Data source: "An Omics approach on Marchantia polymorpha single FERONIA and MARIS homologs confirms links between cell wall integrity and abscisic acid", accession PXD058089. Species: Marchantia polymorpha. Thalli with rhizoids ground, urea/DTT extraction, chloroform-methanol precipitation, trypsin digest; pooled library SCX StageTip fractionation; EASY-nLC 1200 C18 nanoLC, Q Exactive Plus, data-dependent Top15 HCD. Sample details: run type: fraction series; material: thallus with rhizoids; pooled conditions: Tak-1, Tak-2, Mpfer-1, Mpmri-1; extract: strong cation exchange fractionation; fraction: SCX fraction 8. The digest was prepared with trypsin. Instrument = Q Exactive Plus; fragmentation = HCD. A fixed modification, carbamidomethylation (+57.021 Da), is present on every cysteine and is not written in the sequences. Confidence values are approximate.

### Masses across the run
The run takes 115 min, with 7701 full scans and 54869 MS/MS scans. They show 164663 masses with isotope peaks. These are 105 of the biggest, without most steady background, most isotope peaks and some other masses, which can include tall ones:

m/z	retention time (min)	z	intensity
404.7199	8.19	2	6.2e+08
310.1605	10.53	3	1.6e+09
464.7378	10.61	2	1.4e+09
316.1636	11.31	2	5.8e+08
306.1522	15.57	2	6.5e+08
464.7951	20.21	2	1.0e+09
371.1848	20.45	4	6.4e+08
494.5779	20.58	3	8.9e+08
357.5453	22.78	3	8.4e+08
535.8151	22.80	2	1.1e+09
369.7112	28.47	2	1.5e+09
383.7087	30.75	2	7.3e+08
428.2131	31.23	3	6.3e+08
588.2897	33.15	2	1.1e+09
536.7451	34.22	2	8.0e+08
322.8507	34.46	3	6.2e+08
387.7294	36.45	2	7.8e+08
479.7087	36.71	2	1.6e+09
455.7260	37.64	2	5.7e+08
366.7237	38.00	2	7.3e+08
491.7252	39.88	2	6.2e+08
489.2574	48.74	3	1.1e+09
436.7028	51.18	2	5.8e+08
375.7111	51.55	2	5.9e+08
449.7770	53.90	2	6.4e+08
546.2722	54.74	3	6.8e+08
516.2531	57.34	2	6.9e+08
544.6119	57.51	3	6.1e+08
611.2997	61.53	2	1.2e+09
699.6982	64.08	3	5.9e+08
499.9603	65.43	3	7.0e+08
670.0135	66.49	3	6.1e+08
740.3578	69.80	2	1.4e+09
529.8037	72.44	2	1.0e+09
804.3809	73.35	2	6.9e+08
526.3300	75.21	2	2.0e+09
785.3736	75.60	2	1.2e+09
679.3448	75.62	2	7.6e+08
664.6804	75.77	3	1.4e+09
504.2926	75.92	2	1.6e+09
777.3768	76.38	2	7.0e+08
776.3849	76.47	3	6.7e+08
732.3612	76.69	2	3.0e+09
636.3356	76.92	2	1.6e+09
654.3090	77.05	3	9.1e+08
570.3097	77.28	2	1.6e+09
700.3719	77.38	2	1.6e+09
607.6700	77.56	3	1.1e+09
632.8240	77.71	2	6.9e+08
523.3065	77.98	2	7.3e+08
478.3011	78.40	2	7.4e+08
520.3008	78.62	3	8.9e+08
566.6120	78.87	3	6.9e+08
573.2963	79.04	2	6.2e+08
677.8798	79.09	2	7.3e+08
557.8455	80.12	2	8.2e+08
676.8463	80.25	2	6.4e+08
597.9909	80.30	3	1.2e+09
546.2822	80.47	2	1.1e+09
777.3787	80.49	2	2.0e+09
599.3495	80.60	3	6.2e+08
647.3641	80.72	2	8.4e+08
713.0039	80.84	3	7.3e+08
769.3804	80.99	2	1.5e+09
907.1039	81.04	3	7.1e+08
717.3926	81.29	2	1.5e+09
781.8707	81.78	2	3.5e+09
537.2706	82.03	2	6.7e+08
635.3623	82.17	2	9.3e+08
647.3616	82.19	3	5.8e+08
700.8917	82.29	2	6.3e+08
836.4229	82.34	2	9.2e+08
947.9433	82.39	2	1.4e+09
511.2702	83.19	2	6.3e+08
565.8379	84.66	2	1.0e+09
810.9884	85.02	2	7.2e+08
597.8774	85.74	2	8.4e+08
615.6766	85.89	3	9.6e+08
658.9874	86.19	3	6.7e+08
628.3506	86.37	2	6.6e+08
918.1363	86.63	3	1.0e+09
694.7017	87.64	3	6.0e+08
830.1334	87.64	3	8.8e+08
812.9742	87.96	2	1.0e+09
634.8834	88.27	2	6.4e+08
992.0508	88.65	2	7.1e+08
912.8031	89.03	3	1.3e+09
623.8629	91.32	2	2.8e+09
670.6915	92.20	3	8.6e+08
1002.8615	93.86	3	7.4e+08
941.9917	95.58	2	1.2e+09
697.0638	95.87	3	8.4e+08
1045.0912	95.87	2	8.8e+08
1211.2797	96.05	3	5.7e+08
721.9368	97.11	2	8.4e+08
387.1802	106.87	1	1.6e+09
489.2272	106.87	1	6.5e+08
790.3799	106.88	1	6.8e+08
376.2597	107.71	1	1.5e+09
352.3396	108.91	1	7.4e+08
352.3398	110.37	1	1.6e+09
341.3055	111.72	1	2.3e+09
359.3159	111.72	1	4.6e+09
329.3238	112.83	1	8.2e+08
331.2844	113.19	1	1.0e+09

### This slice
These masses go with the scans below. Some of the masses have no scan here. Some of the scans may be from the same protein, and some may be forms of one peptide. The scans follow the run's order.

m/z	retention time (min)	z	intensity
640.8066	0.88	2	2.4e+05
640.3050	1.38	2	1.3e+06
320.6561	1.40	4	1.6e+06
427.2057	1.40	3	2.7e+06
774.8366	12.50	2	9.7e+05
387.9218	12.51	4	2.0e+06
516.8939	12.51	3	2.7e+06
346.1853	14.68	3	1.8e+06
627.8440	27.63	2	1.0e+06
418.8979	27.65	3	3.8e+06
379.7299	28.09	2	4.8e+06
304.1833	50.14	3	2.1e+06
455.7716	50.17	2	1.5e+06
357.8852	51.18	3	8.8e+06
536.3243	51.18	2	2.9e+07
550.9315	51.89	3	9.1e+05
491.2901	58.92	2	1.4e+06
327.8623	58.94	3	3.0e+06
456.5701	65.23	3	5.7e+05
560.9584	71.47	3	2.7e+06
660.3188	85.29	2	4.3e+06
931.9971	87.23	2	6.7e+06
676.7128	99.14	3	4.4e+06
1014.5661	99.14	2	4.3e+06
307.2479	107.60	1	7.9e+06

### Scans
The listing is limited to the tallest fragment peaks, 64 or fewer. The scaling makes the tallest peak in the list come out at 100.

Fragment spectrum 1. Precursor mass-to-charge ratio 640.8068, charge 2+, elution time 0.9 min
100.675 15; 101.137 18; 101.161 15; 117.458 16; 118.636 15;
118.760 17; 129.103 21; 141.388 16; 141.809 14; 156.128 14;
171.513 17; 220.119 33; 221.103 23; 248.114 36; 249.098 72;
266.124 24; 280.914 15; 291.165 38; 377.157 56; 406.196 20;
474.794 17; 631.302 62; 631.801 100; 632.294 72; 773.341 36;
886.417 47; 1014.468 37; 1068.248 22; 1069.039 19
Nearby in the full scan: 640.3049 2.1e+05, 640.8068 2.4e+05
Proposed sequence: QHQIETHDSGK isolated at M+1 (confidence 99%)
Fragment annotation: 291.165 -> y(3)+ | 406.196 -> y(4)+ | 773.341 -> y(7)+ | 886.417 -> y(8)+ | 1014.468 -> y(9)+ | 266.124 -> b(2)+ | 129.103 -> y(1)-H2O+ | 248.114 -> b(2)-H2O+ | 249.098 -> b(2)-NH3+ | 377.157 -> b(3)-NH3+ | 631.302 -> precursor-H2O++ | 631.801 -> precursor-NH3++

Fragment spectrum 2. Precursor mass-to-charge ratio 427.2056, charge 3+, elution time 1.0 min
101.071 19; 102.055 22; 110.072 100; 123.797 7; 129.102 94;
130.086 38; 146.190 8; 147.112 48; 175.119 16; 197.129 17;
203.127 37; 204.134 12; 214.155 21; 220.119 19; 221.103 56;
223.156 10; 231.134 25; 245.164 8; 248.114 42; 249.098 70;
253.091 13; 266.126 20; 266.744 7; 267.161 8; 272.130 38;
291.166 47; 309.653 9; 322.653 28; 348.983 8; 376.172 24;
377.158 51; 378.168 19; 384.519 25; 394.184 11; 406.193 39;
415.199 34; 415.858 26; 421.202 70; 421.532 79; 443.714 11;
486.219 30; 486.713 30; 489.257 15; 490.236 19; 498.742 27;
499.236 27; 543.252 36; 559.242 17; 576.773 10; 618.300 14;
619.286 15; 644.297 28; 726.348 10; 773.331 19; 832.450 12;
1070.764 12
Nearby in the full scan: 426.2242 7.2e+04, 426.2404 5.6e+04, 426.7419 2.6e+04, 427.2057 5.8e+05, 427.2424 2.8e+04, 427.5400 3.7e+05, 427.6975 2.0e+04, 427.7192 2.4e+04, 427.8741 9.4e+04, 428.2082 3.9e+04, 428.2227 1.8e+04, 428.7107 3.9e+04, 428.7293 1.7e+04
Proposed sequence: QHQIETHDSGK (confidence 99%)
Fragment annotation: 147.112 -> y(1)+ | 204.134 -> y(2)+ | 291.166 -> y(3)+ | 406.193 -> y(4)+ | 543.252 -> y(5)+ | 272.130 -> y(5)++ | 644.297 -> y(6)+ | 322.653 -> y(6)++ | 773.331 -> y(7)+ | 443.714 -> y(8)++ | 384.519 -> y(10)+++ | 266.126 -> b(2)+ | 394.184 -> b(3)+ | 129.102 -> y(1)-H2O+ | 130.086 -> y(1)-NH3+ | 378.168 -> y(7)-H2O++ | 498.742 -> y(9)-H2O++ | 499.236 -> y(9)-NH3++ | 248.114 -> b(2)-H2O+ | 249.098 -> b(2)-NH3+ | 376.172 -> b(3)-H2O+ | 377.158 -> b(3)-NH3+ | 489.257 -> b(4)-H2O+ | 490.236 -> b(4)-NH3+ | 618.300 -> b(5)-H2O+ | 619.286 -> b(5)-NH3+ | 309.653 -> b(5)-H2O++ | 486.219 -> b(8)-H2O++ | 486.713 -> b(8)-NH3++ | 101.071 -> a(1)+ | 421.202 -> precursor-H2O+++ | 421.532 -> precursor-NH3+++ | 253.091 -> int(HD) | 102.055 -> imm E | 110.072 -> imm H

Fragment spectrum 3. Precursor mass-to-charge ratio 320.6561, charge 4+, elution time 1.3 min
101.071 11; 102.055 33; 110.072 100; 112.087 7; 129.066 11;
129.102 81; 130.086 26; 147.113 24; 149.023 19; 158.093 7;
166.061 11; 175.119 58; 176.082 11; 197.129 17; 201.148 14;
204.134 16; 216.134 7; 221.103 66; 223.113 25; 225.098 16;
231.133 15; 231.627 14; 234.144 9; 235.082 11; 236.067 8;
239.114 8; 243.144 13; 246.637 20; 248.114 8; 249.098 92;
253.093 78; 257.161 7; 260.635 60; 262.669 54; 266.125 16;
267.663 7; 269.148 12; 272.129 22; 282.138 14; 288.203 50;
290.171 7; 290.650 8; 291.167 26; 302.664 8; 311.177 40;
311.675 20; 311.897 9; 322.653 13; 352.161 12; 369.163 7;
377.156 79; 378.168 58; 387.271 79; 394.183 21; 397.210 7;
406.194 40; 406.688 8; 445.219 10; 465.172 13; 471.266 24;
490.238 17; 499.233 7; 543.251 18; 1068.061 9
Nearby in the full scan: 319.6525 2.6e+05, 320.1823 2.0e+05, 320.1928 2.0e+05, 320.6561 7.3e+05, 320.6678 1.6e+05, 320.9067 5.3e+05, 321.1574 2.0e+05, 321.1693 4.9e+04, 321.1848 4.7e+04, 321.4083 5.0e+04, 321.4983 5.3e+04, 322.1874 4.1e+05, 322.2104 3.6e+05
Same neutral mass as scan 2, at another charge and at about the same time. Shared peaks include that scan's b(3)+, y(1)+, y(2)+, y(3)+, y(4)+, y(5)+, y(5)++ and y(6)++.
Proposed sequence: QHQIETHDSGK (confidence 99%)
Fragment annotation: 147.113 -> y(1)+ | 204.134 -> y(2)+ | 291.167 -> y(3)+ | 406.194 -> y(4)+ | 543.251 -> y(5)+ | 272.129 -> y(5)++ | 322.653 -> y(6)++ | 266.125 -> b(2)+ | 394.183 -> b(3)+ | 129.102 -> y(1)-H2O+ | 130.086 -> y(1)-NH3+ | 378.168 -> y(7)-H2O++ | 499.233 -> y(9)-NH3++ | 248.114 -> b(2)-H2O+ | 249.098 -> b(2)-NH3+ | 377.156 -> b(3)-NH3+ | 490.238 -> b(4)-NH3+ | 101.071 -> a(1)+ | 102.055 -> imm E | 110.072 -> imm H

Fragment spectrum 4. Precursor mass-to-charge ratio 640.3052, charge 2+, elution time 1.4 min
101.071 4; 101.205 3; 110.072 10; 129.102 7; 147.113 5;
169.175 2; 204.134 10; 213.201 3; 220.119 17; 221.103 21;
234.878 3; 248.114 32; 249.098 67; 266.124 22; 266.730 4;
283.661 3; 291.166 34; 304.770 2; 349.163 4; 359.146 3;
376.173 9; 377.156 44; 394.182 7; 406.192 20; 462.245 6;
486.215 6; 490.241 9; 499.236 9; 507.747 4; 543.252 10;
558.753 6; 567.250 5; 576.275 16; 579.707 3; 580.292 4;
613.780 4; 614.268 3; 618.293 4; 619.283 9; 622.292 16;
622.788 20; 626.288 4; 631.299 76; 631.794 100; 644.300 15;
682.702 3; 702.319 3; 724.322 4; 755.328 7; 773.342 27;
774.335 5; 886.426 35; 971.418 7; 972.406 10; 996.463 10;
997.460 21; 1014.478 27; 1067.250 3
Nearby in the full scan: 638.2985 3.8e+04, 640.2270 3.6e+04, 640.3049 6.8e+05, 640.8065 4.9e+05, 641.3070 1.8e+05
The same neutral mass as scan 3, at another charge and at about the same time. Recurring here: that scan's b(2)+, b(3)+, y(1)+, y(2)+, y(3)+, y(4)+ and y(5)+.
Proposed sequence: QHQIETHDSGK (confidence 99%)
Fragment annotation: 147.113 -> y(1)+ | 204.134 -> y(2)+ | 291.166 -> y(3)+ | 406.192 -> y(4)+ | 543.252 -> y(5)+ | 644.300 -> y(6)+ | 773.342 -> y(7)+ | 886.426 -> y(8)+ | 1014.478 -> y(9)+ | 507.747 -> y(9)++ | 576.275 -> y(10)++ | 266.124 -> b(2)+ | 394.182 -> b(3)+ | 567.250 -> b(10)++ | 129.102 -> y(1)-H2O+ | 626.288 -> y(6)-H2O+ | 755.328 -> y(7)-H2O+ | 997.460 -> y(9)-NH3+ | 499.236 -> y(9)-NH3++ | 248.114 -> b(2)-H2O+ | 249.098 -> b(2)-NH3+ | 376.173 -> b(3)-H2O+ | 377.156 -> b(3)-NH3+ | 490.241 -> b(4)-NH3+ | 618.293 -> b(5)-H2O+ | 619.283 -> b(5)-NH3+ | 486.215 -> b(8)-H2O++ | 101.071 -> a(1)+ | 631.299 -> precursor-H2O++ | 631.794 -> precursor-NH3++ | 110.072 -> imm H

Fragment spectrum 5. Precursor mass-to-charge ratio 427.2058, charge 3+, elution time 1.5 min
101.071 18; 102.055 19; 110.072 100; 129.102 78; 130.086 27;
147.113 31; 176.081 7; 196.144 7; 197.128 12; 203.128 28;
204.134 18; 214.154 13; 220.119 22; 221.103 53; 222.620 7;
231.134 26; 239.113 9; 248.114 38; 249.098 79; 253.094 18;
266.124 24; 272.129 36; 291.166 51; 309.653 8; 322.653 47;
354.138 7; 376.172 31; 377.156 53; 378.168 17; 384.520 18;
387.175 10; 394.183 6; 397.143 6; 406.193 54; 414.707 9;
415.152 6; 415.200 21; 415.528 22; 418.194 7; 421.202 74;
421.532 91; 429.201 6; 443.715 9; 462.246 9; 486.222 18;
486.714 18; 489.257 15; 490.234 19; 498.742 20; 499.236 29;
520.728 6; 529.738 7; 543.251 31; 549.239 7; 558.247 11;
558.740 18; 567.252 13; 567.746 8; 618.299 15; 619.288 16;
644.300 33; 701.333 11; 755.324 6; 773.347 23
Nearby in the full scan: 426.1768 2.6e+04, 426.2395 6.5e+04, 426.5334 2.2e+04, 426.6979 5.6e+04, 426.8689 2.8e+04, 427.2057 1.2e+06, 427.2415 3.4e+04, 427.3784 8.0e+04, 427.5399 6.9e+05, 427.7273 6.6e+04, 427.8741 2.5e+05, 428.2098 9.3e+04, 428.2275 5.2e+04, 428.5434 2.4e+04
Same neutral mass as scan 3, in a different charge state and at about the same time. Shared peaks include that scan's b(3)+, y(1)+, y(2)+, y(3)+, y(4)+, y(5)+, y(5)++ and y(6)++.
Proposed sequence: QHQIETHDSGK (confidence 99%)
Fragment annotation: 147.113 -> y(1)+ | 204.134 -> y(2)+ | 291.166 -> y(3)+ | 406.193 -> y(4)+ | 543.251 -> y(5)+ | 272.129 -> y(5)++ | 644.300 -> y(6)+ | 322.653 -> y(6)++ | 773.347 -> y(7)+ | 387.175 -> y(7)++ | 443.715 -> y(8)++ | 384.520 -> y(10)+++ | 266.124 -> b(2)+ | 394.183 -> b(3)+ | 567.252 -> b(10)++ | 129.102 -> y(1)-H2O+ | 130.086 -> y(1)-NH3+ | 755.324 -> y(7)-H2O+ | 378.168 -> y(7)-H2O++ | 498.742 -> y(9)-H2O++ | 499.236 -> y(9)-NH3++ | 248.114 -> b(2)-H2O+ | 249.098 -> b(2)-NH3+ | 376.172 -> b(3)-H2O+ | 377.156 -> b(3)-NH3+ | 489.257 -> b(4)-H2O+ | 618.299 -> b(5)-H2O+ | 619.288 -> b(5)-NH3+ | 309.653 -> b(5)-H2O++ | 429.201 -> b(7)-NH3++ | 486.222 -> b(8)-H2O++ | 486.714 -> b(8)-NH3++ | 529.738 -> b(9)-H2O++ | 558.247 -> b(10)-H2O++ | 558.740 -> b(10)-NH3++ | 101.071 -> a(1)+ | 421.202 -> precursor-H2O+++ | 421.532 -> precursor-NH3+++ | 221.103 -> int(TH-H2O) | 239.113 -> int(TH) | 253.094 -> int(HD) | 354.138 -> int(THD) | 397.143 -> int(HDSG) | 102.055 -> imm E | 110.072 -> imm H

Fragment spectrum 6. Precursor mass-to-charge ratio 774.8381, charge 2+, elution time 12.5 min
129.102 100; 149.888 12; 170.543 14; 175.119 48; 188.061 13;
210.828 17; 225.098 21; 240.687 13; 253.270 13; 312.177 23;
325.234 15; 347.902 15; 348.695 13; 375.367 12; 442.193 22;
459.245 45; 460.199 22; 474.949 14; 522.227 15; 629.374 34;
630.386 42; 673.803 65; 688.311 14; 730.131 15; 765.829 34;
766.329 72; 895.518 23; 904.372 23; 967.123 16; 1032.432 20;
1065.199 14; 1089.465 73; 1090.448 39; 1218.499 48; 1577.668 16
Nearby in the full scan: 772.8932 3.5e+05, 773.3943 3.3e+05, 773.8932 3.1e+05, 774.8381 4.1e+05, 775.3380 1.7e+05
Proposed sequence: SDKEGQESNDFHR (confidence 99%)
Fragment annotation: 175.119 -> y(1)+ | 312.177 -> y(2)+ | 459.245 -> y(3)+ | 688.311 -> y(5)+ | 904.372 -> y(7)+ | 1032.432 -> y(8)+ | 1089.465 -> y(9)+ | 1218.499 -> y(10)+ | 673.803 -> y(11)++ | 460.199 -> b(4)+ | 1090.448 -> b(10)+ | 442.193 -> b(4)-H2O+ | 765.829 -> precursor-H2O++ | 766.329 -> precursor-NH3++

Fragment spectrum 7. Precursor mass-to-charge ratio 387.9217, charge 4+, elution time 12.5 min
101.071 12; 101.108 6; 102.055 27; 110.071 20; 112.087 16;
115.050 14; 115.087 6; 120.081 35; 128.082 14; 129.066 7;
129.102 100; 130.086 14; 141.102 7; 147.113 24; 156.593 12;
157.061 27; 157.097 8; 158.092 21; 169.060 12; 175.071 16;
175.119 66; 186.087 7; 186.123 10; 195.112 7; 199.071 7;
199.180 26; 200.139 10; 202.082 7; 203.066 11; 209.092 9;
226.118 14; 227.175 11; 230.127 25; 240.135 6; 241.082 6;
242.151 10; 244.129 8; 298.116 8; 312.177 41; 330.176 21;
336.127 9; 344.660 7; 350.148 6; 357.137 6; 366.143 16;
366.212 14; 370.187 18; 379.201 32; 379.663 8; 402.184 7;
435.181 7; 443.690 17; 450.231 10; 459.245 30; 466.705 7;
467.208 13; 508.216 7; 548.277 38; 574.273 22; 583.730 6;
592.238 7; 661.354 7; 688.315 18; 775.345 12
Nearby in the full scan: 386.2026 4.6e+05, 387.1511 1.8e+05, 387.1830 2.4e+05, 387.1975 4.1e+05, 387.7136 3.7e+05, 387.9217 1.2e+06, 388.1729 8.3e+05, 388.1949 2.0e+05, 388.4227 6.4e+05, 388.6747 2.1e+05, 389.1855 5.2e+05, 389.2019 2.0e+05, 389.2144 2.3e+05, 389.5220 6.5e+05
Same neutral mass as scan 6, in a different charge state and at about the same time. Shared peaks include that scan's y(1)+, y(2)+, y(3)+ and y(5)+.
Proposed sequence: SDKEGQESNDFHR (confidence 99%)
Fragment annotation: 175.119 -> y(1)+ | 312.177 -> y(2)+ | 156.593 -> y(2)++ | 459.245 -> y(3)+ | 230.127 -> y(3)++ | 574.273 -> y(4)+ | 688.315 -> y(5)+ | 344.660 -> y(5)++ | 775.345 -> y(6)+ | 203.066 -> b(2)+ | 158.092 -> y(1)-NH3+ | 379.663 -> y(6)-NH3++ | 443.690 -> y(7)-H2O++ | 508.216 -> y(8)-NH3++ | 175.071 -> a(2)+ | 101.071 -> imm Q | 101.108 -> imm K | 102.055 -> imm E | 110.071 -> imm H | 112.087 -> imm R-NH3 | 120.081 -> imm F

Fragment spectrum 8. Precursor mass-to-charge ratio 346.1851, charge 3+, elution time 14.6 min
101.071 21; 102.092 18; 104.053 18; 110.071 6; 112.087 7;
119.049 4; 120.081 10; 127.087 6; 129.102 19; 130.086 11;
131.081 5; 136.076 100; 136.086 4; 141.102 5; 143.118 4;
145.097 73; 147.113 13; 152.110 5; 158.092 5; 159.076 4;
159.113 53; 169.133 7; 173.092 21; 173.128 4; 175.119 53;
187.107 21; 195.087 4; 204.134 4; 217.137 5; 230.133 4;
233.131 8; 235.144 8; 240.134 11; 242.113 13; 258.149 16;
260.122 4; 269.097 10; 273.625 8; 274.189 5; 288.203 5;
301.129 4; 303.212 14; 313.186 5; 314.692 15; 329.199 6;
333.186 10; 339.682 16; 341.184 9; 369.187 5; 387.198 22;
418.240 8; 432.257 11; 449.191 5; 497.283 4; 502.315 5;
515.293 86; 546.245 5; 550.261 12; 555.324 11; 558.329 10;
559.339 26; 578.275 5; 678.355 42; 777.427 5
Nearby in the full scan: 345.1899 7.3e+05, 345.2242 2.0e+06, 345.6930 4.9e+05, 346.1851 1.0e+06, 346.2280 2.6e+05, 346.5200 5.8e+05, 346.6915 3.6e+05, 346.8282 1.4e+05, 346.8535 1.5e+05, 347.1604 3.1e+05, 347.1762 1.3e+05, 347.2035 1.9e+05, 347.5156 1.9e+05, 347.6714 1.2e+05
Proposed sequence: TASVYPDRK (confidence 99%)
Fragment annotation: 147.113 -> y(1)+ | 303.212 -> y(2)+ | 152.110 -> y(2)++ | 418.240 -> y(3)+ | 515.293 -> y(4)+ | 258.149 -> y(4)++ | 678.355 -> y(5)+ | 339.682 -> y(5)++ | 777.427 -> y(6)+ | 173.092 -> b(2)+ | 260.122 -> b(3)+ | 129.102 -> y(1)-H2O+ | 130.086 -> y(1)-NH3+ | 497.283 -> y(4)-H2O+ | 242.113 -> b(3)-H2O+ | 341.184 -> b(4)-H2O+ | 145.097 -> a(2)+ | 131.081 -> int(AS-CO) | 159.076 -> int(AS) | 159.113 -> int(SV-CO) | 187.107 -> int(SV) | 369.187 -> int(PDR) | 112.087 -> imm R-NH3 | 136.076 -> imm Y

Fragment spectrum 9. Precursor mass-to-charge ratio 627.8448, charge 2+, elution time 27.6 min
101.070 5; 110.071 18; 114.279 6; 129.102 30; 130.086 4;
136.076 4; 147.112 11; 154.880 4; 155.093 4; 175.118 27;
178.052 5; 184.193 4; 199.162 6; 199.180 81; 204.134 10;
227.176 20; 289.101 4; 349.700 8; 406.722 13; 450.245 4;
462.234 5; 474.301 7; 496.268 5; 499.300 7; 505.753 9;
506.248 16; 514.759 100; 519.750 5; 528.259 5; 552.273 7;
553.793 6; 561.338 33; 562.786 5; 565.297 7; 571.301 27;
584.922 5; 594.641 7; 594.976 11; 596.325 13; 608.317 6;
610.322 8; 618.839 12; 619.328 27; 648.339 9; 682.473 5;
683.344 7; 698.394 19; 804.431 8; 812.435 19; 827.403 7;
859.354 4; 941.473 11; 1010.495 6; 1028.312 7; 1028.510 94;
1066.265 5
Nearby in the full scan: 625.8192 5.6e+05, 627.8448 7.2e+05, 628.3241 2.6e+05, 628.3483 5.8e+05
Proposed sequence: LISENHSTVVR (confidence 99%)
Fragment annotation: 175.118 -> y(1)+ | 474.301 -> y(4)+ | 561.338 -> y(5)+ | 698.394 -> y(6)+ | 349.700 -> y(6)++ | 812.435 -> y(7)+ | 406.722 -> y(7)++ | 941.473 -> y(8)+ | 1028.510 -> y(9)+ | 514.759 -> y(9)++ | 571.301 -> y(10)++ | 227.176 -> b(2)+ | 462.234 -> y(8)-H2O++ | 1010.495 -> y(9)-H2O+ | 505.753 -> y(9)-H2O++ | 506.248 -> y(9)-NH3++ | 562.786 -> y(10)-NH3++ | 199.180 -> a(2)+ | 618.839 -> precursor-H2O++ | 619.328 -> precursor-NH3++ | 110.071 -> imm H

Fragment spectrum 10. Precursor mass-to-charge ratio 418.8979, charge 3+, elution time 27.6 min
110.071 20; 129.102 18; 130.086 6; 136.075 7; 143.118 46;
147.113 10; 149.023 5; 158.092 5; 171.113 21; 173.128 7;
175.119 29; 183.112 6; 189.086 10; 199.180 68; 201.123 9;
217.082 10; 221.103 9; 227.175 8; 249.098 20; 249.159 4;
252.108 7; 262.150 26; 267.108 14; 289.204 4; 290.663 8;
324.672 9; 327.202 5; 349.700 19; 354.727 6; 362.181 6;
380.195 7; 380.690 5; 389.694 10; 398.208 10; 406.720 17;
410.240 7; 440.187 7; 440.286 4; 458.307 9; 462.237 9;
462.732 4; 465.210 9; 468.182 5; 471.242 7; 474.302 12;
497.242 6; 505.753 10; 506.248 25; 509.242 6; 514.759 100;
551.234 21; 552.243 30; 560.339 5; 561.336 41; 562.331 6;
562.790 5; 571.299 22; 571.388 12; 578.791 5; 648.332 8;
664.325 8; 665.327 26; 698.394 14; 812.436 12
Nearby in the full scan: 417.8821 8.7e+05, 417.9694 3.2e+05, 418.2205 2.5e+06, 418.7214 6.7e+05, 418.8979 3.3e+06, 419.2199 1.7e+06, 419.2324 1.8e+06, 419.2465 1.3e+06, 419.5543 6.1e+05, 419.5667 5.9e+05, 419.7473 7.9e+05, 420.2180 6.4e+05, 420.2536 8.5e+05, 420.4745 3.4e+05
Same neutral mass as scan 9, at another charge and at about the same time. Shared peaks include that scan's y(4)+, y(5)+, y(6)+, y(6)++, y(7)+, y(7)++, y(9)++ and y(10)++.
Proposed sequence: LISENHSTVVR (confidence 99%)
Fragment annotation: 175.119 -> y(1)+ | 474.302 -> y(4)+ | 561.336 -> y(5)+ | 698.394 -> y(6)+ | 349.700 -> y(6)++ | 812.436 -> y(7)+ | 406.720 -> y(7)++ | 471.242 -> y(8)++ | 514.759 -> y(9)++ | 571.299 -> y(10)++ | 227.175 -> b(2)+ | 158.092 -> y(1)-NH3+ | 398.208 -> y(7)-NH3++ | 462.237 -> y(8)-H2O++ | 462.732 -> y(8)-NH3++ | 505.753 -> y(9)-H2O++ | 506.248 -> y(9)-NH3++ | 562.790 -> y(10)-NH3++ | 199.180 -> a(2)+ | 173.128 -> int(IS-CO) | 183.112 -> int(IS-H2O) | 189.086 -> int(ST) | 201.123 -> int(IS) | 217.082 -> int(SE) | 252.108 -> int(NH) | 440.187 -> int(NHST) | 468.182 -> int(SENH) | 110.071 -> imm H

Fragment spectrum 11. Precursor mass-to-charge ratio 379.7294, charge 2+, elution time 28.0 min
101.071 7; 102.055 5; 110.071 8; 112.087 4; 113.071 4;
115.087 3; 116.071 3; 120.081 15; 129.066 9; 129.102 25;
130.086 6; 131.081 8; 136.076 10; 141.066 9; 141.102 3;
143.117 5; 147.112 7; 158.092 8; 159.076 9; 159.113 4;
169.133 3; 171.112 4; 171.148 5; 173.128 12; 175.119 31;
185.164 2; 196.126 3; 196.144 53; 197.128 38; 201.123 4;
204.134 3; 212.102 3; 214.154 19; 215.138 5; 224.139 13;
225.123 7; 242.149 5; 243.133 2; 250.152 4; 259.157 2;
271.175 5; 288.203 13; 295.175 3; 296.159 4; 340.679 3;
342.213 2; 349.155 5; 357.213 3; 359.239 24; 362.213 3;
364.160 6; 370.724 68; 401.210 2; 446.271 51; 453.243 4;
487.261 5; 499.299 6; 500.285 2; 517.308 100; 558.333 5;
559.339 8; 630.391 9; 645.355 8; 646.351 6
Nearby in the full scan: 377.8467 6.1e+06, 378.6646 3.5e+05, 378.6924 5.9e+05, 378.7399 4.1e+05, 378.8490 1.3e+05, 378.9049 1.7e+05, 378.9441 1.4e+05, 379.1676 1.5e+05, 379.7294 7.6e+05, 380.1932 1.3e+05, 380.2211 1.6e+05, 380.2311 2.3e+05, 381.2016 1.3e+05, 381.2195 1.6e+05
Proposed sequence: QLASALR (confidence 99%)
Fragment annotation: 175.119 -> y(1)+ | 288.203 -> y(2)+ | 359.239 -> y(3)+ | 446.271 -> y(4)+ | 517.308 -> y(5)+ | 259.157 -> y(5)++ | 630.391 -> y(6)+ | 242.149 -> b(2)+ | 158.092 -> y(1)-NH3+ | 271.175 -> y(2)-NH3+ | 342.213 -> y(3)-NH3+ | 499.299 -> y(5)-H2O+ | 500.285 -> y(5)-NH3+ | 250.152 -> y(5)-H2O++ | 224.139 -> b(2)-H2O+ | 225.123 -> b(2)-NH3+ | 295.175 -> b(3)-H2O+ | 296.159 -> b(3)-NH3+ | 453.243 -> b(5)-H2O+ | 101.071 -> a(1)+ | 214.154 -> a(2)+ | 370.724 -> precursor-H2O++ | 131.081 -> int(AS-CO) | 141.066 -> int(AS-H2O) | 159.076 -> int(AS) | 112.087 -> imm R-NH3

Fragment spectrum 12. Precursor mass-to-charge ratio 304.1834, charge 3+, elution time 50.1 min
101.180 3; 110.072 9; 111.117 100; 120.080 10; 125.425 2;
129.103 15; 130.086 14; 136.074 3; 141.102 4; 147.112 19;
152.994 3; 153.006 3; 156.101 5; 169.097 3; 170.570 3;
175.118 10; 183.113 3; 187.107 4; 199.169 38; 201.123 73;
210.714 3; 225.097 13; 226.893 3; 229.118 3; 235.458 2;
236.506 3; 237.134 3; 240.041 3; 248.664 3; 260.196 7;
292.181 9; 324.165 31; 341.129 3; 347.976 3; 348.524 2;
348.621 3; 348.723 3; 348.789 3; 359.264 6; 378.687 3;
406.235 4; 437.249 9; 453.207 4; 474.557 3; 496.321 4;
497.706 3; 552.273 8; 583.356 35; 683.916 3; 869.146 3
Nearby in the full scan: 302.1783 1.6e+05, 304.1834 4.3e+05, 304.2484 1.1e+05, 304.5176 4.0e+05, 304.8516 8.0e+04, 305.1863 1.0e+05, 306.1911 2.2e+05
Proposed sequence: VDISHVLK (confidence 99%)
Fragment annotation: 147.112 -> y(1)+ | 260.196 -> y(2)+ | 359.264 -> y(3)+ | 496.321 -> y(4)+ | 248.664 -> y(4)++ | 583.356 -> y(5)+ | 292.181 -> y(5)++ | 348.723 -> y(6)++ | 406.235 -> y(7)++ | 552.273 -> b(5)+ | 129.103 -> y(1)-H2O+ | 130.086 -> y(1)-NH3+ | 187.107 -> a(2)+ | 324.165 -> int(SHV) | 437.249 -> int(ISHV) | 453.207 -> int(DISH) | 110.072 -> imm H

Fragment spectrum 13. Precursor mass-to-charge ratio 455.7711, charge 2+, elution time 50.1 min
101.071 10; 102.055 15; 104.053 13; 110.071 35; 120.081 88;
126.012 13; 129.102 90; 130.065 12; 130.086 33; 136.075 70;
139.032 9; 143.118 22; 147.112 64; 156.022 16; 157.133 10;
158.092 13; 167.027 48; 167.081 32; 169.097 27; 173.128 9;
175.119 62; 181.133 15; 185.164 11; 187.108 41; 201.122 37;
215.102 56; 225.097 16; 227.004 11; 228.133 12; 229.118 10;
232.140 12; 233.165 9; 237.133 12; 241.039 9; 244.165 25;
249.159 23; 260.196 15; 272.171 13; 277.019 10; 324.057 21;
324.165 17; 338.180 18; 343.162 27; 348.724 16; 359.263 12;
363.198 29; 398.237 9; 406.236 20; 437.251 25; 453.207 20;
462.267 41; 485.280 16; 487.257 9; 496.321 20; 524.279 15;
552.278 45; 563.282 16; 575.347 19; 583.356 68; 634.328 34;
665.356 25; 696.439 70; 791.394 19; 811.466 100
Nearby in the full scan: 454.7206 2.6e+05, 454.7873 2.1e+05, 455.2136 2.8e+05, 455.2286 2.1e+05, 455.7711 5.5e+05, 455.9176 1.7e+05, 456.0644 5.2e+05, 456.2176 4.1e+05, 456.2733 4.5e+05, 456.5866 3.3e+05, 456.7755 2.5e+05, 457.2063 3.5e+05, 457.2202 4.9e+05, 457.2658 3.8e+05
The same neutral mass as scan 12, in a different charge state and at about the same time. Recurring here: that scan's b(5)+, y(1)+, y(2)+, y(3)+, y(4)+, y(5)+, y(6)++ and y(7)++.
Proposed sequence: VDISHVLK (confidence 99%)
Fragment annotation: 147.112 -> y(1)+ | 260.196 -> y(2)+ | 359.263 -> y(3)+ | 496.321 -> y(4)+ | 583.356 -> y(5)+ | 696.439 -> y(6)+ | 348.724 -> y(6)++ | 811.466 -> y(7)+ | 406.236 -> y(7)++ | 215.102 -> b(2)+ | 552.278 -> b(5)+ | 129.102 -> y(1)-H2O+ | 130.086 -> y(1)-NH3+ | 187.108 -> a(2)+ | 524.279 -> a(5)+ | 324.165 -> int(SHV) | 338.180 -> int(ISH) | 437.251 -> int(ISHV) | 453.207 -> int(DISH) | 110.071 -> imm H

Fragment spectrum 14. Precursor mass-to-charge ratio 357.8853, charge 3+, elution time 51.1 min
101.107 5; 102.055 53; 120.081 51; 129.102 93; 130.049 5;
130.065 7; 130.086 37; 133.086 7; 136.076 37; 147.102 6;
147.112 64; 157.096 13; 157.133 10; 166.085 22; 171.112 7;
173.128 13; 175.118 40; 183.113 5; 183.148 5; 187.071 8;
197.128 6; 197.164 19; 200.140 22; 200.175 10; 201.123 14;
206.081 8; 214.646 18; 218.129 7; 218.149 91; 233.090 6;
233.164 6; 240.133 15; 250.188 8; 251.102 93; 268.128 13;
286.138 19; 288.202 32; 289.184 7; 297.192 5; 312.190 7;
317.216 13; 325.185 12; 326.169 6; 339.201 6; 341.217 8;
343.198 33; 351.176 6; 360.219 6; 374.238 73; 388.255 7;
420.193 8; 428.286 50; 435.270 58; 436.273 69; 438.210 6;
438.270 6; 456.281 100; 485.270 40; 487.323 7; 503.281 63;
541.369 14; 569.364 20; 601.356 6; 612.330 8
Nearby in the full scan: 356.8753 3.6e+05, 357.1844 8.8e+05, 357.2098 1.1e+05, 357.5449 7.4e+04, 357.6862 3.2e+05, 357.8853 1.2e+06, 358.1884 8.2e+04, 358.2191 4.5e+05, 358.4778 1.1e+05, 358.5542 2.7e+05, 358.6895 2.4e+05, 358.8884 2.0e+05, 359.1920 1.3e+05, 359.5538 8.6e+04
Proposed sequence: KVDILEGVAK (confidence 99%)
Fragment annotation: 147.112 -> y(1)+ | 218.149 -> y(2)+ | 317.216 -> y(3)+ | 374.238 -> y(4)+ | 503.281 -> y(5)+ | 343.198 -> b(3)+ | 456.281 -> b(4)+ | 569.364 -> b(5)+ | 129.102 -> y(1)-H2O+ | 130.086 -> y(1)-NH3+ | 200.140 -> y(2)-H2O+ | 201.123 -> y(2)-NH3+ | 485.270 -> y(5)-H2O+ | 325.185 -> b(3)-H2O+ | 326.169 -> b(3)-NH3+ | 438.270 -> b(4)-H2O+ | 101.107 -> a(1)+ | 200.175 -> a(2)+ | 428.286 -> a(4)+ | 541.369 -> a(5)+ | 268.128 -> int(EGV-H2O) | 286.138 -> int(EGV) | 102.055 -> imm E

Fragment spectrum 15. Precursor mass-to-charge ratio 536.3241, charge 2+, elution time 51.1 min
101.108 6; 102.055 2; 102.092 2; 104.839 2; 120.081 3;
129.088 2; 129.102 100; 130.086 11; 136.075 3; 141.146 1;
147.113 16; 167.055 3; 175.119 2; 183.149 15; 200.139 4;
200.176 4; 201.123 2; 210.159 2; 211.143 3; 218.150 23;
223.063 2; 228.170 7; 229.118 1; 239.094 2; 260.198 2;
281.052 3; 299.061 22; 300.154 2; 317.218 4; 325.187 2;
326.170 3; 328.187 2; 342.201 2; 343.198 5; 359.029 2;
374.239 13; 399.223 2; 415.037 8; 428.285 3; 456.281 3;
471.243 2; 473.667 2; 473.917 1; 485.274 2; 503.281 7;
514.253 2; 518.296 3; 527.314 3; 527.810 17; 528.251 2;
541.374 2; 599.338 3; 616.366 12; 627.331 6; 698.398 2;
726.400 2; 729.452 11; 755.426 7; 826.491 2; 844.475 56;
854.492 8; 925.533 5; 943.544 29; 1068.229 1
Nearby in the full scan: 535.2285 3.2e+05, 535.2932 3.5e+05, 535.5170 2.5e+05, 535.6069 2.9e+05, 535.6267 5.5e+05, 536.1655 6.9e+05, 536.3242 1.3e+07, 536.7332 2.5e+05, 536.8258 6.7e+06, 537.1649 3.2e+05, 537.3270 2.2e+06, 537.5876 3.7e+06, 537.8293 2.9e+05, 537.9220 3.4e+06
Same neutral mass as scan 14, at another charge and at about the same time. The peaks in common include that scan's b(3)+, b(4)+, y(1)+, y(2)+, y(3)+, y(4)+ and y(5)+.
Proposed sequence: KVDILEGVAK (confidence 99%)
Fragment annotation: 147.113 -> y(1)+ | 218.150 -> y(2)+ | 317.218 -> y(3)+ | 374.239 -> y(4)+ | 503.281 -> y(5)+ | 616.366 -> y(6)+ | 729.452 -> y(7)+ | 844.475 -> y(8)+ | 943.544 -> y(9)+ | 228.170 -> b(2)+ | 343.198 -> b(3)+ | 456.281 -> b(4)+ | 755.426 -> b(7)+ | 854.492 -> b(8)+ | 925.533 -> b(9)+ | 129.102 -> y(1)-H2O+ | 130.086 -> y(1)-NH3+ | 200.139 -> y(2)-H2O+ | 201.123 -> y(2)-NH3+ | 485.274 -> y(5)-H2O+ | 599.338 -> y(6)-NH3+ | 210.159 -> b(2)-H2O+ | 211.143 -> b(2)-NH3+ | 325.187 -> b(3)-H2O+ | 326.170 -> b(3)-NH3+ | 101.108 -> a(1)+ | 200.176 -> a(2)+ | 428.285 -> a(4)+ | 527.314 -> precursor-H2O++ | 527.810 -> precursor-NH3++ | 229.118 -> int(DI) | 300.154 -> int(LEG) | 328.187 -> int(VDI) | 342.201 -> int(DIL) | 399.223 -> int(LEGV) | 471.243 -> int(DILE) | 102.055 -> imm E

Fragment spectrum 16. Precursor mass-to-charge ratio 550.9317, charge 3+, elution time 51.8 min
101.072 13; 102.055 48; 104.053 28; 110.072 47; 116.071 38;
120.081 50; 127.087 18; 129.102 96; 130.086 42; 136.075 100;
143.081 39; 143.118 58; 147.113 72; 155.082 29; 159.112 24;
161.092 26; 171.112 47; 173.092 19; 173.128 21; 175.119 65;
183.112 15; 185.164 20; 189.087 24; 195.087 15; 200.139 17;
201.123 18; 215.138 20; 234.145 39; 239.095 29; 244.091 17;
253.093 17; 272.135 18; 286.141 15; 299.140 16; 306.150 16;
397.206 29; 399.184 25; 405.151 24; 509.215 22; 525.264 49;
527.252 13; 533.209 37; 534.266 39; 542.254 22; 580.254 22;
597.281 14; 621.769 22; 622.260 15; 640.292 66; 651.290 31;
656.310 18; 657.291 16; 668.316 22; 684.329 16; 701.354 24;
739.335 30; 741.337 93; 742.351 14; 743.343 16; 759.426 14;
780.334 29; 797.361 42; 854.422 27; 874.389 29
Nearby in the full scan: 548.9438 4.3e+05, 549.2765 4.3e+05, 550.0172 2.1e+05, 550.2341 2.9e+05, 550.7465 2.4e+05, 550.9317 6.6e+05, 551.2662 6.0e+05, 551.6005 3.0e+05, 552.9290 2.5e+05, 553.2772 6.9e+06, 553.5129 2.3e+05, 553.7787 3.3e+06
Proposed sequence: QM(ox)HLAAELTDGAYSK (confidence 99%)
Fragment annotation: 147.113 -> y(1)+ | 234.145 -> y(2)+ | 397.206 -> y(3)+ | 525.264 -> y(5)+ | 640.292 -> y(6)+ | 741.337 -> y(7)+ | 854.422 -> y(8)+ | 597.281 -> b(5)+ | 299.140 -> b(5)++ | 668.316 -> b(6)+ | 797.361 -> b(7)+ | 399.184 -> b(7)++ | 129.102 -> y(1)-H2O+ | 130.086 -> y(1)-NH3+ | 509.215 -> b(4)-NH3+ | 580.254 -> b(5)-NH3+ | 651.290 -> b(6)-NH3+ | 780.334 -> b(7)-NH3+ | 101.072 -> a(1)+ | 143.081 -> int(AA) | 215.138 -> int(LT) | 244.091 -> int(DGA) | 102.055 -> imm E | 104.053 -> imm M | 110.072 -> imm H | 136.075 -> imm Y

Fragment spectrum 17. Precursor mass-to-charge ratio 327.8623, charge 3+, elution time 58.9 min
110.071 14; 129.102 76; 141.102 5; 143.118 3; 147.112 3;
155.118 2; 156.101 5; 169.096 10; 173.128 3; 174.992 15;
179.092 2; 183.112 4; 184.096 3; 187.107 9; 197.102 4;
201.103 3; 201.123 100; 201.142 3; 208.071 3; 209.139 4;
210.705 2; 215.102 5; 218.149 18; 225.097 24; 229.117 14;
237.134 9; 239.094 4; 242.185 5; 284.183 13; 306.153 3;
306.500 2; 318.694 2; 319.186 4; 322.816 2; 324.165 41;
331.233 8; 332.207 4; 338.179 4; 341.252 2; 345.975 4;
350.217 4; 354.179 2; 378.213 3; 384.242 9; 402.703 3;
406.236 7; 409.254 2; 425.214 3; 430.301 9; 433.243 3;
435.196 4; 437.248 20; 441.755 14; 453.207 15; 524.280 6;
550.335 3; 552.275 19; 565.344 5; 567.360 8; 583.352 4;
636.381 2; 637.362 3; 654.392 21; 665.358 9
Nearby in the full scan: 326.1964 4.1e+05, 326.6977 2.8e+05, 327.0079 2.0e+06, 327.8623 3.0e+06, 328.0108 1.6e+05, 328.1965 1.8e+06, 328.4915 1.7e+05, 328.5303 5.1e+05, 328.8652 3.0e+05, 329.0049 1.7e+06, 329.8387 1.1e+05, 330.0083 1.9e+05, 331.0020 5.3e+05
Compared with scan 12, this peptide measures about 71.04 Da heavier. The peaks in common include scan 12's b(5)+. Moved by the same mass, divided by the ion's charge: that scan's y(1)+ to 218.149 (y(2)+ here), y(2)+ to 331.233 (y(3)+ here), y(3)+ to 430.301 (y(4)+ here), y(4)+ to 567.360 (y(5)+ here), y(4)++ to 284.183 (y(5)++ here).
Proposed sequence: VDISHVLKA (confidence 99%)
Fragment annotation: 218.149 -> y(2)+ | 331.233 -> y(3)+ | 430.301 -> y(4)+ | 567.360 -> y(5)+ | 284.183 -> y(5)++ | 654.392 -> y(6)+ | 384.242 -> y(7)++ | 441.755 -> y(8)++ | 215.102 -> b(2)+ | 552.275 -> b(5)+ | 201.123 -> y(2)-NH3+ | 550.335 -> y(5)-NH3+ | 636.381 -> y(6)-H2O+ | 637.362 -> y(6)-NH3+ | 318.694 -> y(6)-H2O++ | 319.186 -> y(6)-NH3++ | 433.243 -> y(8)-NH3++ | 187.107 -> a(2)+ | 524.280 -> a(5)+ | 197.102 -> int(SH-CO) | 209.139 -> int(HV-CO) | 225.097 -> int(SH) | 229.117 -> int(DI) | 237.134 -> int(HV) | 242.185 -> int(LK) | 306.153 -> int(SHV-H2O) | 324.165 -> int(SHV) | 338.179 -> int(ISH) | 341.252 -> int(VLK) | 350.217 -> int(HVL) | 437.248 -> int(ISHV) | 453.207 -> int(DISH) | 110.071 -> imm H

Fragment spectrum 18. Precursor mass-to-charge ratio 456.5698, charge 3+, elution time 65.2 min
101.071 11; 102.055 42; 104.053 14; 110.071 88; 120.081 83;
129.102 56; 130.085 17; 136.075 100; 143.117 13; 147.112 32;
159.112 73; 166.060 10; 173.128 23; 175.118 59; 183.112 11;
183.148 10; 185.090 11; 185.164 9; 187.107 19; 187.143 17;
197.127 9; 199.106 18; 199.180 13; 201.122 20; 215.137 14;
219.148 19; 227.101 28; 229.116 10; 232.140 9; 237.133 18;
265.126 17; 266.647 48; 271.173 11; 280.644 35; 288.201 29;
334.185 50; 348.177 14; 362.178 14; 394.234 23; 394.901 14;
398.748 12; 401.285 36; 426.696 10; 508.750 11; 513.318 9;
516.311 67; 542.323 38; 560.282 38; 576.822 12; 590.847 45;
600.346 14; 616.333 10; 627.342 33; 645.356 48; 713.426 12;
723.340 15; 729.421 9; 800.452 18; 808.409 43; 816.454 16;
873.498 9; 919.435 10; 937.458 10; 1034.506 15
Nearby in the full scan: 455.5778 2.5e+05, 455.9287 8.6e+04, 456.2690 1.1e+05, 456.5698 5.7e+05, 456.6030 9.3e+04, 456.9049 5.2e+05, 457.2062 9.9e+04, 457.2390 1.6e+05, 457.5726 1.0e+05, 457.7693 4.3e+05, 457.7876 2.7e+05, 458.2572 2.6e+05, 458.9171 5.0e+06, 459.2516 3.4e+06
Proposed sequence: PVHPEYEDLLR (confidence 99%)
Fragment annotation: 175.118 -> y(1)+ | 288.201 -> y(2)+ | 401.285 -> y(3)+ | 516.311 -> y(4)+ | 645.356 -> y(5)+ | 808.409 -> y(6)+ | 937.458 -> y(7)+ | 1034.506 -> y(8)+ | 197.127 -> b(2)+ | 334.185 -> b(3)+ | 560.282 -> b(5)+ | 280.644 -> b(5)++ | 723.340 -> b(6)+ | 362.178 -> b(6)++ | 426.696 -> b(7)++ | 271.173 -> y(2)-NH3+ | 627.342 -> y(5)-H2O+ | 919.435 -> y(7)-H2O+ | 508.750 -> y(8)-H2O++ | 199.106 -> int(PE-CO) | 201.122 -> int(DL-CO) | 227.101 -> int(PE) | 229.116 -> int(DL) | 237.133 -> int(VH) | 102.055 -> imm E | 110.071 -> imm H | 136.075 -> imm Y

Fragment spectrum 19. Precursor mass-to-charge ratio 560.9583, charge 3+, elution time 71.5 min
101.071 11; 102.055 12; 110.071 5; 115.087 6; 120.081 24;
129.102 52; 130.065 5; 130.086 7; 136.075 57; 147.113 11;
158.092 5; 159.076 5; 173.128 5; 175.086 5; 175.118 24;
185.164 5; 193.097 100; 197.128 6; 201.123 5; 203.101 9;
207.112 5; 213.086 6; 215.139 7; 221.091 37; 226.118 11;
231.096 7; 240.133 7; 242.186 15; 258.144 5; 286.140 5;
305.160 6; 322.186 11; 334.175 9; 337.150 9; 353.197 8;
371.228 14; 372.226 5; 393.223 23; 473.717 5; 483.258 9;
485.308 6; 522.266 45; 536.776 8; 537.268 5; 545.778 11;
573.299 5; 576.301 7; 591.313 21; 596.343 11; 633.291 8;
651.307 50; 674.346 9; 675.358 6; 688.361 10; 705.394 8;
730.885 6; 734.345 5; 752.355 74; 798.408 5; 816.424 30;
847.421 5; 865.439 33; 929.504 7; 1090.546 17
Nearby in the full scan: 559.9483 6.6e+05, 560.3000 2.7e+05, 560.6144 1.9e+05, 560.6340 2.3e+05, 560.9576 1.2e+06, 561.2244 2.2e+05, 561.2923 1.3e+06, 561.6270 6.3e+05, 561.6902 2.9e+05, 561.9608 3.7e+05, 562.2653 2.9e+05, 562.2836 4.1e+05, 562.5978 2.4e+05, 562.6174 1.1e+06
Proposed sequence: GYLKEPQLTEEAFR (confidence 99%)
Fragment annotation: 175.118 -> y(1)+ | 322.186 -> y(2)+ | 393.223 -> y(3)+ | 522.266 -> y(4)+ | 651.307 -> y(5)+ | 752.355 -> y(6)+ | 865.439 -> y(7)+ | 1090.546 -> y(9)+ | 545.778 -> y(9)++ | 674.346 -> y(11)++ | 730.885 -> y(12)++ | 221.091 -> b(2)+ | 334.175 -> b(3)+ | 591.313 -> b(5)+ | 688.361 -> b(6)+ | 816.424 -> b(7)+ | 929.504 -> b(8)+ | 158.092 -> y(1)-NH3+ | 305.160 -> y(2)-NH3+ | 633.291 -> y(5)-H2O+ | 734.345 -> y(6)-H2O+ | 847.421 -> y(7)-H2O+ | 536.776 -> y(9)-H2O++ | 537.268 -> y(9)-NH3++ | 573.299 -> b(5)-H2O+ | 798.408 -> b(7)-H2O+ | 193.097 -> a(2)+ | 197.128 -> int(LT-H2O) | 203.101 -> int(TE-CO) | 213.086 -> int(TE-H2O) | 215.139 -> int(LT) | 226.118 -> int(PQ) | 231.096 -> int(TE) | 240.133 -> int(KE-H2O) | 242.186 -> int(LK) | 258.144 -> int(KE) | 371.228 -> int(LKE) | 483.258 -> int(KEPQ) | 101.071 -> imm Q | 102.055 -> imm E | 120.081 -> imm F | 136.075 -> imm Y

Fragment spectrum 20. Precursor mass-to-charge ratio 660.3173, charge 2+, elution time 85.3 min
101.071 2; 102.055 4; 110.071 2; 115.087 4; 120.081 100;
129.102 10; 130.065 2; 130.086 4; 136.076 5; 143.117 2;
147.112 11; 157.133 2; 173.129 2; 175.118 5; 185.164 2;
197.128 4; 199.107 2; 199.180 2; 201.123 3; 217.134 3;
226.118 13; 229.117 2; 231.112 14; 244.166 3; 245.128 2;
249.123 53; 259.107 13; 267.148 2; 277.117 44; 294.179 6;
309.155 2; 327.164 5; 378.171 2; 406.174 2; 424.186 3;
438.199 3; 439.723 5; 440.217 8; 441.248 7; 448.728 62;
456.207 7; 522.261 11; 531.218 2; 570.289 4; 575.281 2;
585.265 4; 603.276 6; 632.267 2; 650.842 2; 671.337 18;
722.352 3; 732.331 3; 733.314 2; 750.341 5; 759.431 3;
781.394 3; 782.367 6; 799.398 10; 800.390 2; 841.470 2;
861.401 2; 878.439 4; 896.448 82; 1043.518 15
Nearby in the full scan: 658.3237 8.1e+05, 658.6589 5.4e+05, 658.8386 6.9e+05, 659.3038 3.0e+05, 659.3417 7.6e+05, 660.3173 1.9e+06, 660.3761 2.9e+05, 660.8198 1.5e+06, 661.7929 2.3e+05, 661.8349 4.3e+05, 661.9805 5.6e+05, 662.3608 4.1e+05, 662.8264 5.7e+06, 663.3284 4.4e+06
Proposed sequence: EFFPQTEFFK (confidence 99%)
Fragment annotation: 147.112 -> y(1)+ | 294.179 -> y(2)+ | 441.248 -> y(3)+ | 570.289 -> y(4)+ | 671.337 -> y(5)+ | 799.398 -> y(6)+ | 896.448 -> y(7)+ | 448.728 -> y(7)++ | 1043.518 -> y(8)+ | 522.261 -> y(8)++ | 277.117 -> b(2)+ | 424.186 -> b(3)+ | 750.341 -> b(6)+ | 129.102 -> y(1)-H2O+ | 130.086 -> y(1)-NH3+ | 327.164 -> y(5)-H2O++ | 782.367 -> y(6)-NH3+ | 878.439 -> y(7)-H2O+ | 439.723 -> y(7)-H2O++ | 440.217 -> y(7)-NH3++ | 259.107 -> b(2)-H2O+ | 406.174 -> b(3)-H2O+ | 632.267 -> b(5)-NH3+ | 732.331 -> b(6)-H2O+ | 733.314 -> b(6)-NH3+ | 102.055 -> a(1)+ | 249.123 -> a(2)+ | 722.352 -> a(6)+ | 217.134 -> int(FP-CO) | 226.118 -> int(PQ) | 245.128 -> int(FP) | 456.207 -> int(PQTE) | 603.276 -> int(PQTEF) | 101.071 -> imm Q | 120.081 -> imm F

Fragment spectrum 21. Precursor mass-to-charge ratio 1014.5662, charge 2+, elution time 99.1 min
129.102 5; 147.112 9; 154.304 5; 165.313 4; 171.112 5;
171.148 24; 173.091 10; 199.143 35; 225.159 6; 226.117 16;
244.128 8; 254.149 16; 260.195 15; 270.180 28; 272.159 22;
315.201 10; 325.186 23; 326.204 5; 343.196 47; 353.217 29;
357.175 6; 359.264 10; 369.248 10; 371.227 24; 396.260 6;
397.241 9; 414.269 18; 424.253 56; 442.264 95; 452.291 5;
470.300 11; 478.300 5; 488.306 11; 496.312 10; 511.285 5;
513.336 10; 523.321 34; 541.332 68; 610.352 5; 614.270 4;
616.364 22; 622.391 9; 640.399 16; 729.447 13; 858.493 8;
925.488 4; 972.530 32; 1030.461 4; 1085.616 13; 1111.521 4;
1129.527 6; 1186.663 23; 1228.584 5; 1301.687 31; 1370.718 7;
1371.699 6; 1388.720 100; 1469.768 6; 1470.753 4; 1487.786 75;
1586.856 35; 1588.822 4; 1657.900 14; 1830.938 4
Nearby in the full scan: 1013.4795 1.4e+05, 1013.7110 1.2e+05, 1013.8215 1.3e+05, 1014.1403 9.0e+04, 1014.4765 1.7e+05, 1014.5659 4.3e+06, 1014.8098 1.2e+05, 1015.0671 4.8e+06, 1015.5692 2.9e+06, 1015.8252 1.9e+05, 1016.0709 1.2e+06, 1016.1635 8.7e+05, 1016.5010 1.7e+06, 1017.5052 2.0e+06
Proposed sequence: VVATAVVSDTINEIQEVLK (confidence 99%)
Fragment annotation: 147.112 -> y(1)+ | 260.195 -> y(2)+ | 359.264 -> y(3)+ | 488.306 -> y(4)+ | 616.364 -> y(5)+ | 729.447 -> y(6)+ | 858.493 -> y(7)+ | 972.530 -> y(8)+ | 1085.616 -> y(9)+ | 1186.663 -> y(10)+ | 1301.687 -> y(11)+ | 1388.720 -> y(12)+ | 1487.786 -> y(13)+ | 1586.856 -> y(14)+ | 1657.900 -> y(15)+ | 199.143 -> b(2)+ | 270.180 -> b(3)+ | 371.227 -> b(4)+ | 442.264 -> b(5)+ | 541.332 -> b(6)+ | 640.399 -> b(7)+ | 129.102 -> y(1)-H2O+ | 470.300 -> y(4)-H2O+ | 1370.718 -> y(12)-H2O+ | 1371.699 -> y(12)-NH3+ | 1469.768 -> y(13)-H2O+ | 1470.753 -> y(13)-NH3+ | 353.217 -> b(4)-H2O+ | 424.253 -> b(5)-H2O+ | 523.321 -> b(6)-H2O+ | 622.391 -> b(7)-H2O+ | 925.488 -> b(10)-H2O+ | 171.148 -> a(2)+ | 414.269 -> a(5)+ | 513.336 -> a(6)+ | 171.112 -> int(VA) | 173.091 -> int(AT) | 226.117 -> int(ATA-H2O) | 244.128 -> int(ATA) | 254.149 -> int(VAT-H2O) | 272.159 -> int(VAT) | 343.196 -> int(VATA) | 357.175 -> int(INE)

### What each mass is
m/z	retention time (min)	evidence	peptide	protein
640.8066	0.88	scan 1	QHQIETHDSGK isolated at M+1	Molybdopterin biosynthesis protein CNX1 (A0A176WB58)
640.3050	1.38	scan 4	QHQIETHDSGK	Molybdopterin biosynthesis protein CNX1 (A0A176WB58)
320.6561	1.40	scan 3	QHQIETHDSGK	Molybdopterin biosynthesis protein CNX1 (A0A176WB58)
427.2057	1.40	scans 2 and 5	QHQIETHDSGK	Molybdopterin biosynthesis protein CNX1 (A0A176WB58)
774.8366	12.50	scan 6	SDKEGQESNDFHR	Cytochrome P450 (A0A176VNV8)
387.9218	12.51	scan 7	SDKEGQESNDFHR	Cytochrome P450 (A0A176VNV8)
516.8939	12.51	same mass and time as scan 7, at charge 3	SDKEGQESNDFHR	Cytochrome P450 (A0A176VNV8)
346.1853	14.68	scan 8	TASVYPDRK	AMP-dependent synthetase/ligase domain-containing protein (A0A176VFR8)
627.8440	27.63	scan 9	LISENHSTVVR	RAE1/2 domain-containing protein (A0AAF6AWA4)
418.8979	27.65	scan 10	LISENHSTVVR	RAE1/2 domain-containing protein (A0AAF6AWA4)
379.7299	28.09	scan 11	QLASALR	AMP-dependent synthetase/ligase domain-containing protein (A0A176VFR8)
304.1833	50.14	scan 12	VDISHVLK	Cytochrome P450 (A0A176VNV8)
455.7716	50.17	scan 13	VDISHVLK	Cytochrome P450 (A0A176VNV8)
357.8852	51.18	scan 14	KVDILEGVAK	Molybdopterin biosynthesis protein CNX1 (A0A176WB58)
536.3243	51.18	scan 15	KVDILEGVAK	Molybdopterin biosynthesis protein CNX1 (A0A176WB58)
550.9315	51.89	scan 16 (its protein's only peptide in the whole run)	QM(ox)HLAAELTDGAYSK	Uncharacterized protein (A0A176W426) (rests on one peptide)
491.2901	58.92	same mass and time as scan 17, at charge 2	VDISHVLKA	Cytochrome P450 (A0A176VNV8)
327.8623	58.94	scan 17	VDISHVLKA	Cytochrome P450 (A0A176VNV8)
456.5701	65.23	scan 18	PVHPEYEDLLR	AMP-dependent synthetase/ligase domain-containing protein (A0A176VFR8)
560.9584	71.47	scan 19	GYLKEPQLTEEAFR	AMP-dependent synthetase/ligase domain-containing protein (A0A176VFR8)
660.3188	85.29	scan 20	EFFPQTEFFK	RAE1/2 domain-containing protein (A0AAF6AWA4)
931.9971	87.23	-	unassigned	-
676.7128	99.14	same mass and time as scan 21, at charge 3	VVATAVVSDTINEIQEVLK	Molybdopterin biosynthesis protein CNX1 (A0A176WB58)
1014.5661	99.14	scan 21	VVATAVVSDTINEIQEVLK	Molybdopterin biosynthesis protein CNX1 (A0A176WB58)
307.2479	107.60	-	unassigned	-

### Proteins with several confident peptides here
- Scans 1, 2, 3, 4, 5, 14, 15 and 21: 3 peptides of Molybdopterin biosynthesis protein CNX1 (AXG93_4295s1190, A0A176WB58). These scans cover residues 109-118, 444-454 and 505-523 of its 672 residues.
- Scans 6, 7, 12, 13 and 17: 3 peptides of Cytochrome P450 (AXG93_4382s1130, A0A176VNV8). These scans cover residues 209-221 and 515-523 of its 523 residues.
- Scans 8, 11, 18 and 19: 4 peptides of AMP-dependent synthetase/ligase domain-containing protein (AXG93_1040s1010, A0A176VFR8). These scans cover residues 26-34, 54-60, 155-165 and 399-412 of its 551 residues.
- Scans 9, 10 and 20: 2 peptides of RAE1/2 domain-containing protein (Mp_3g01360, A0AAF6AWA4). These scans cover residues 652-662 and 776-785 of its 806 residues.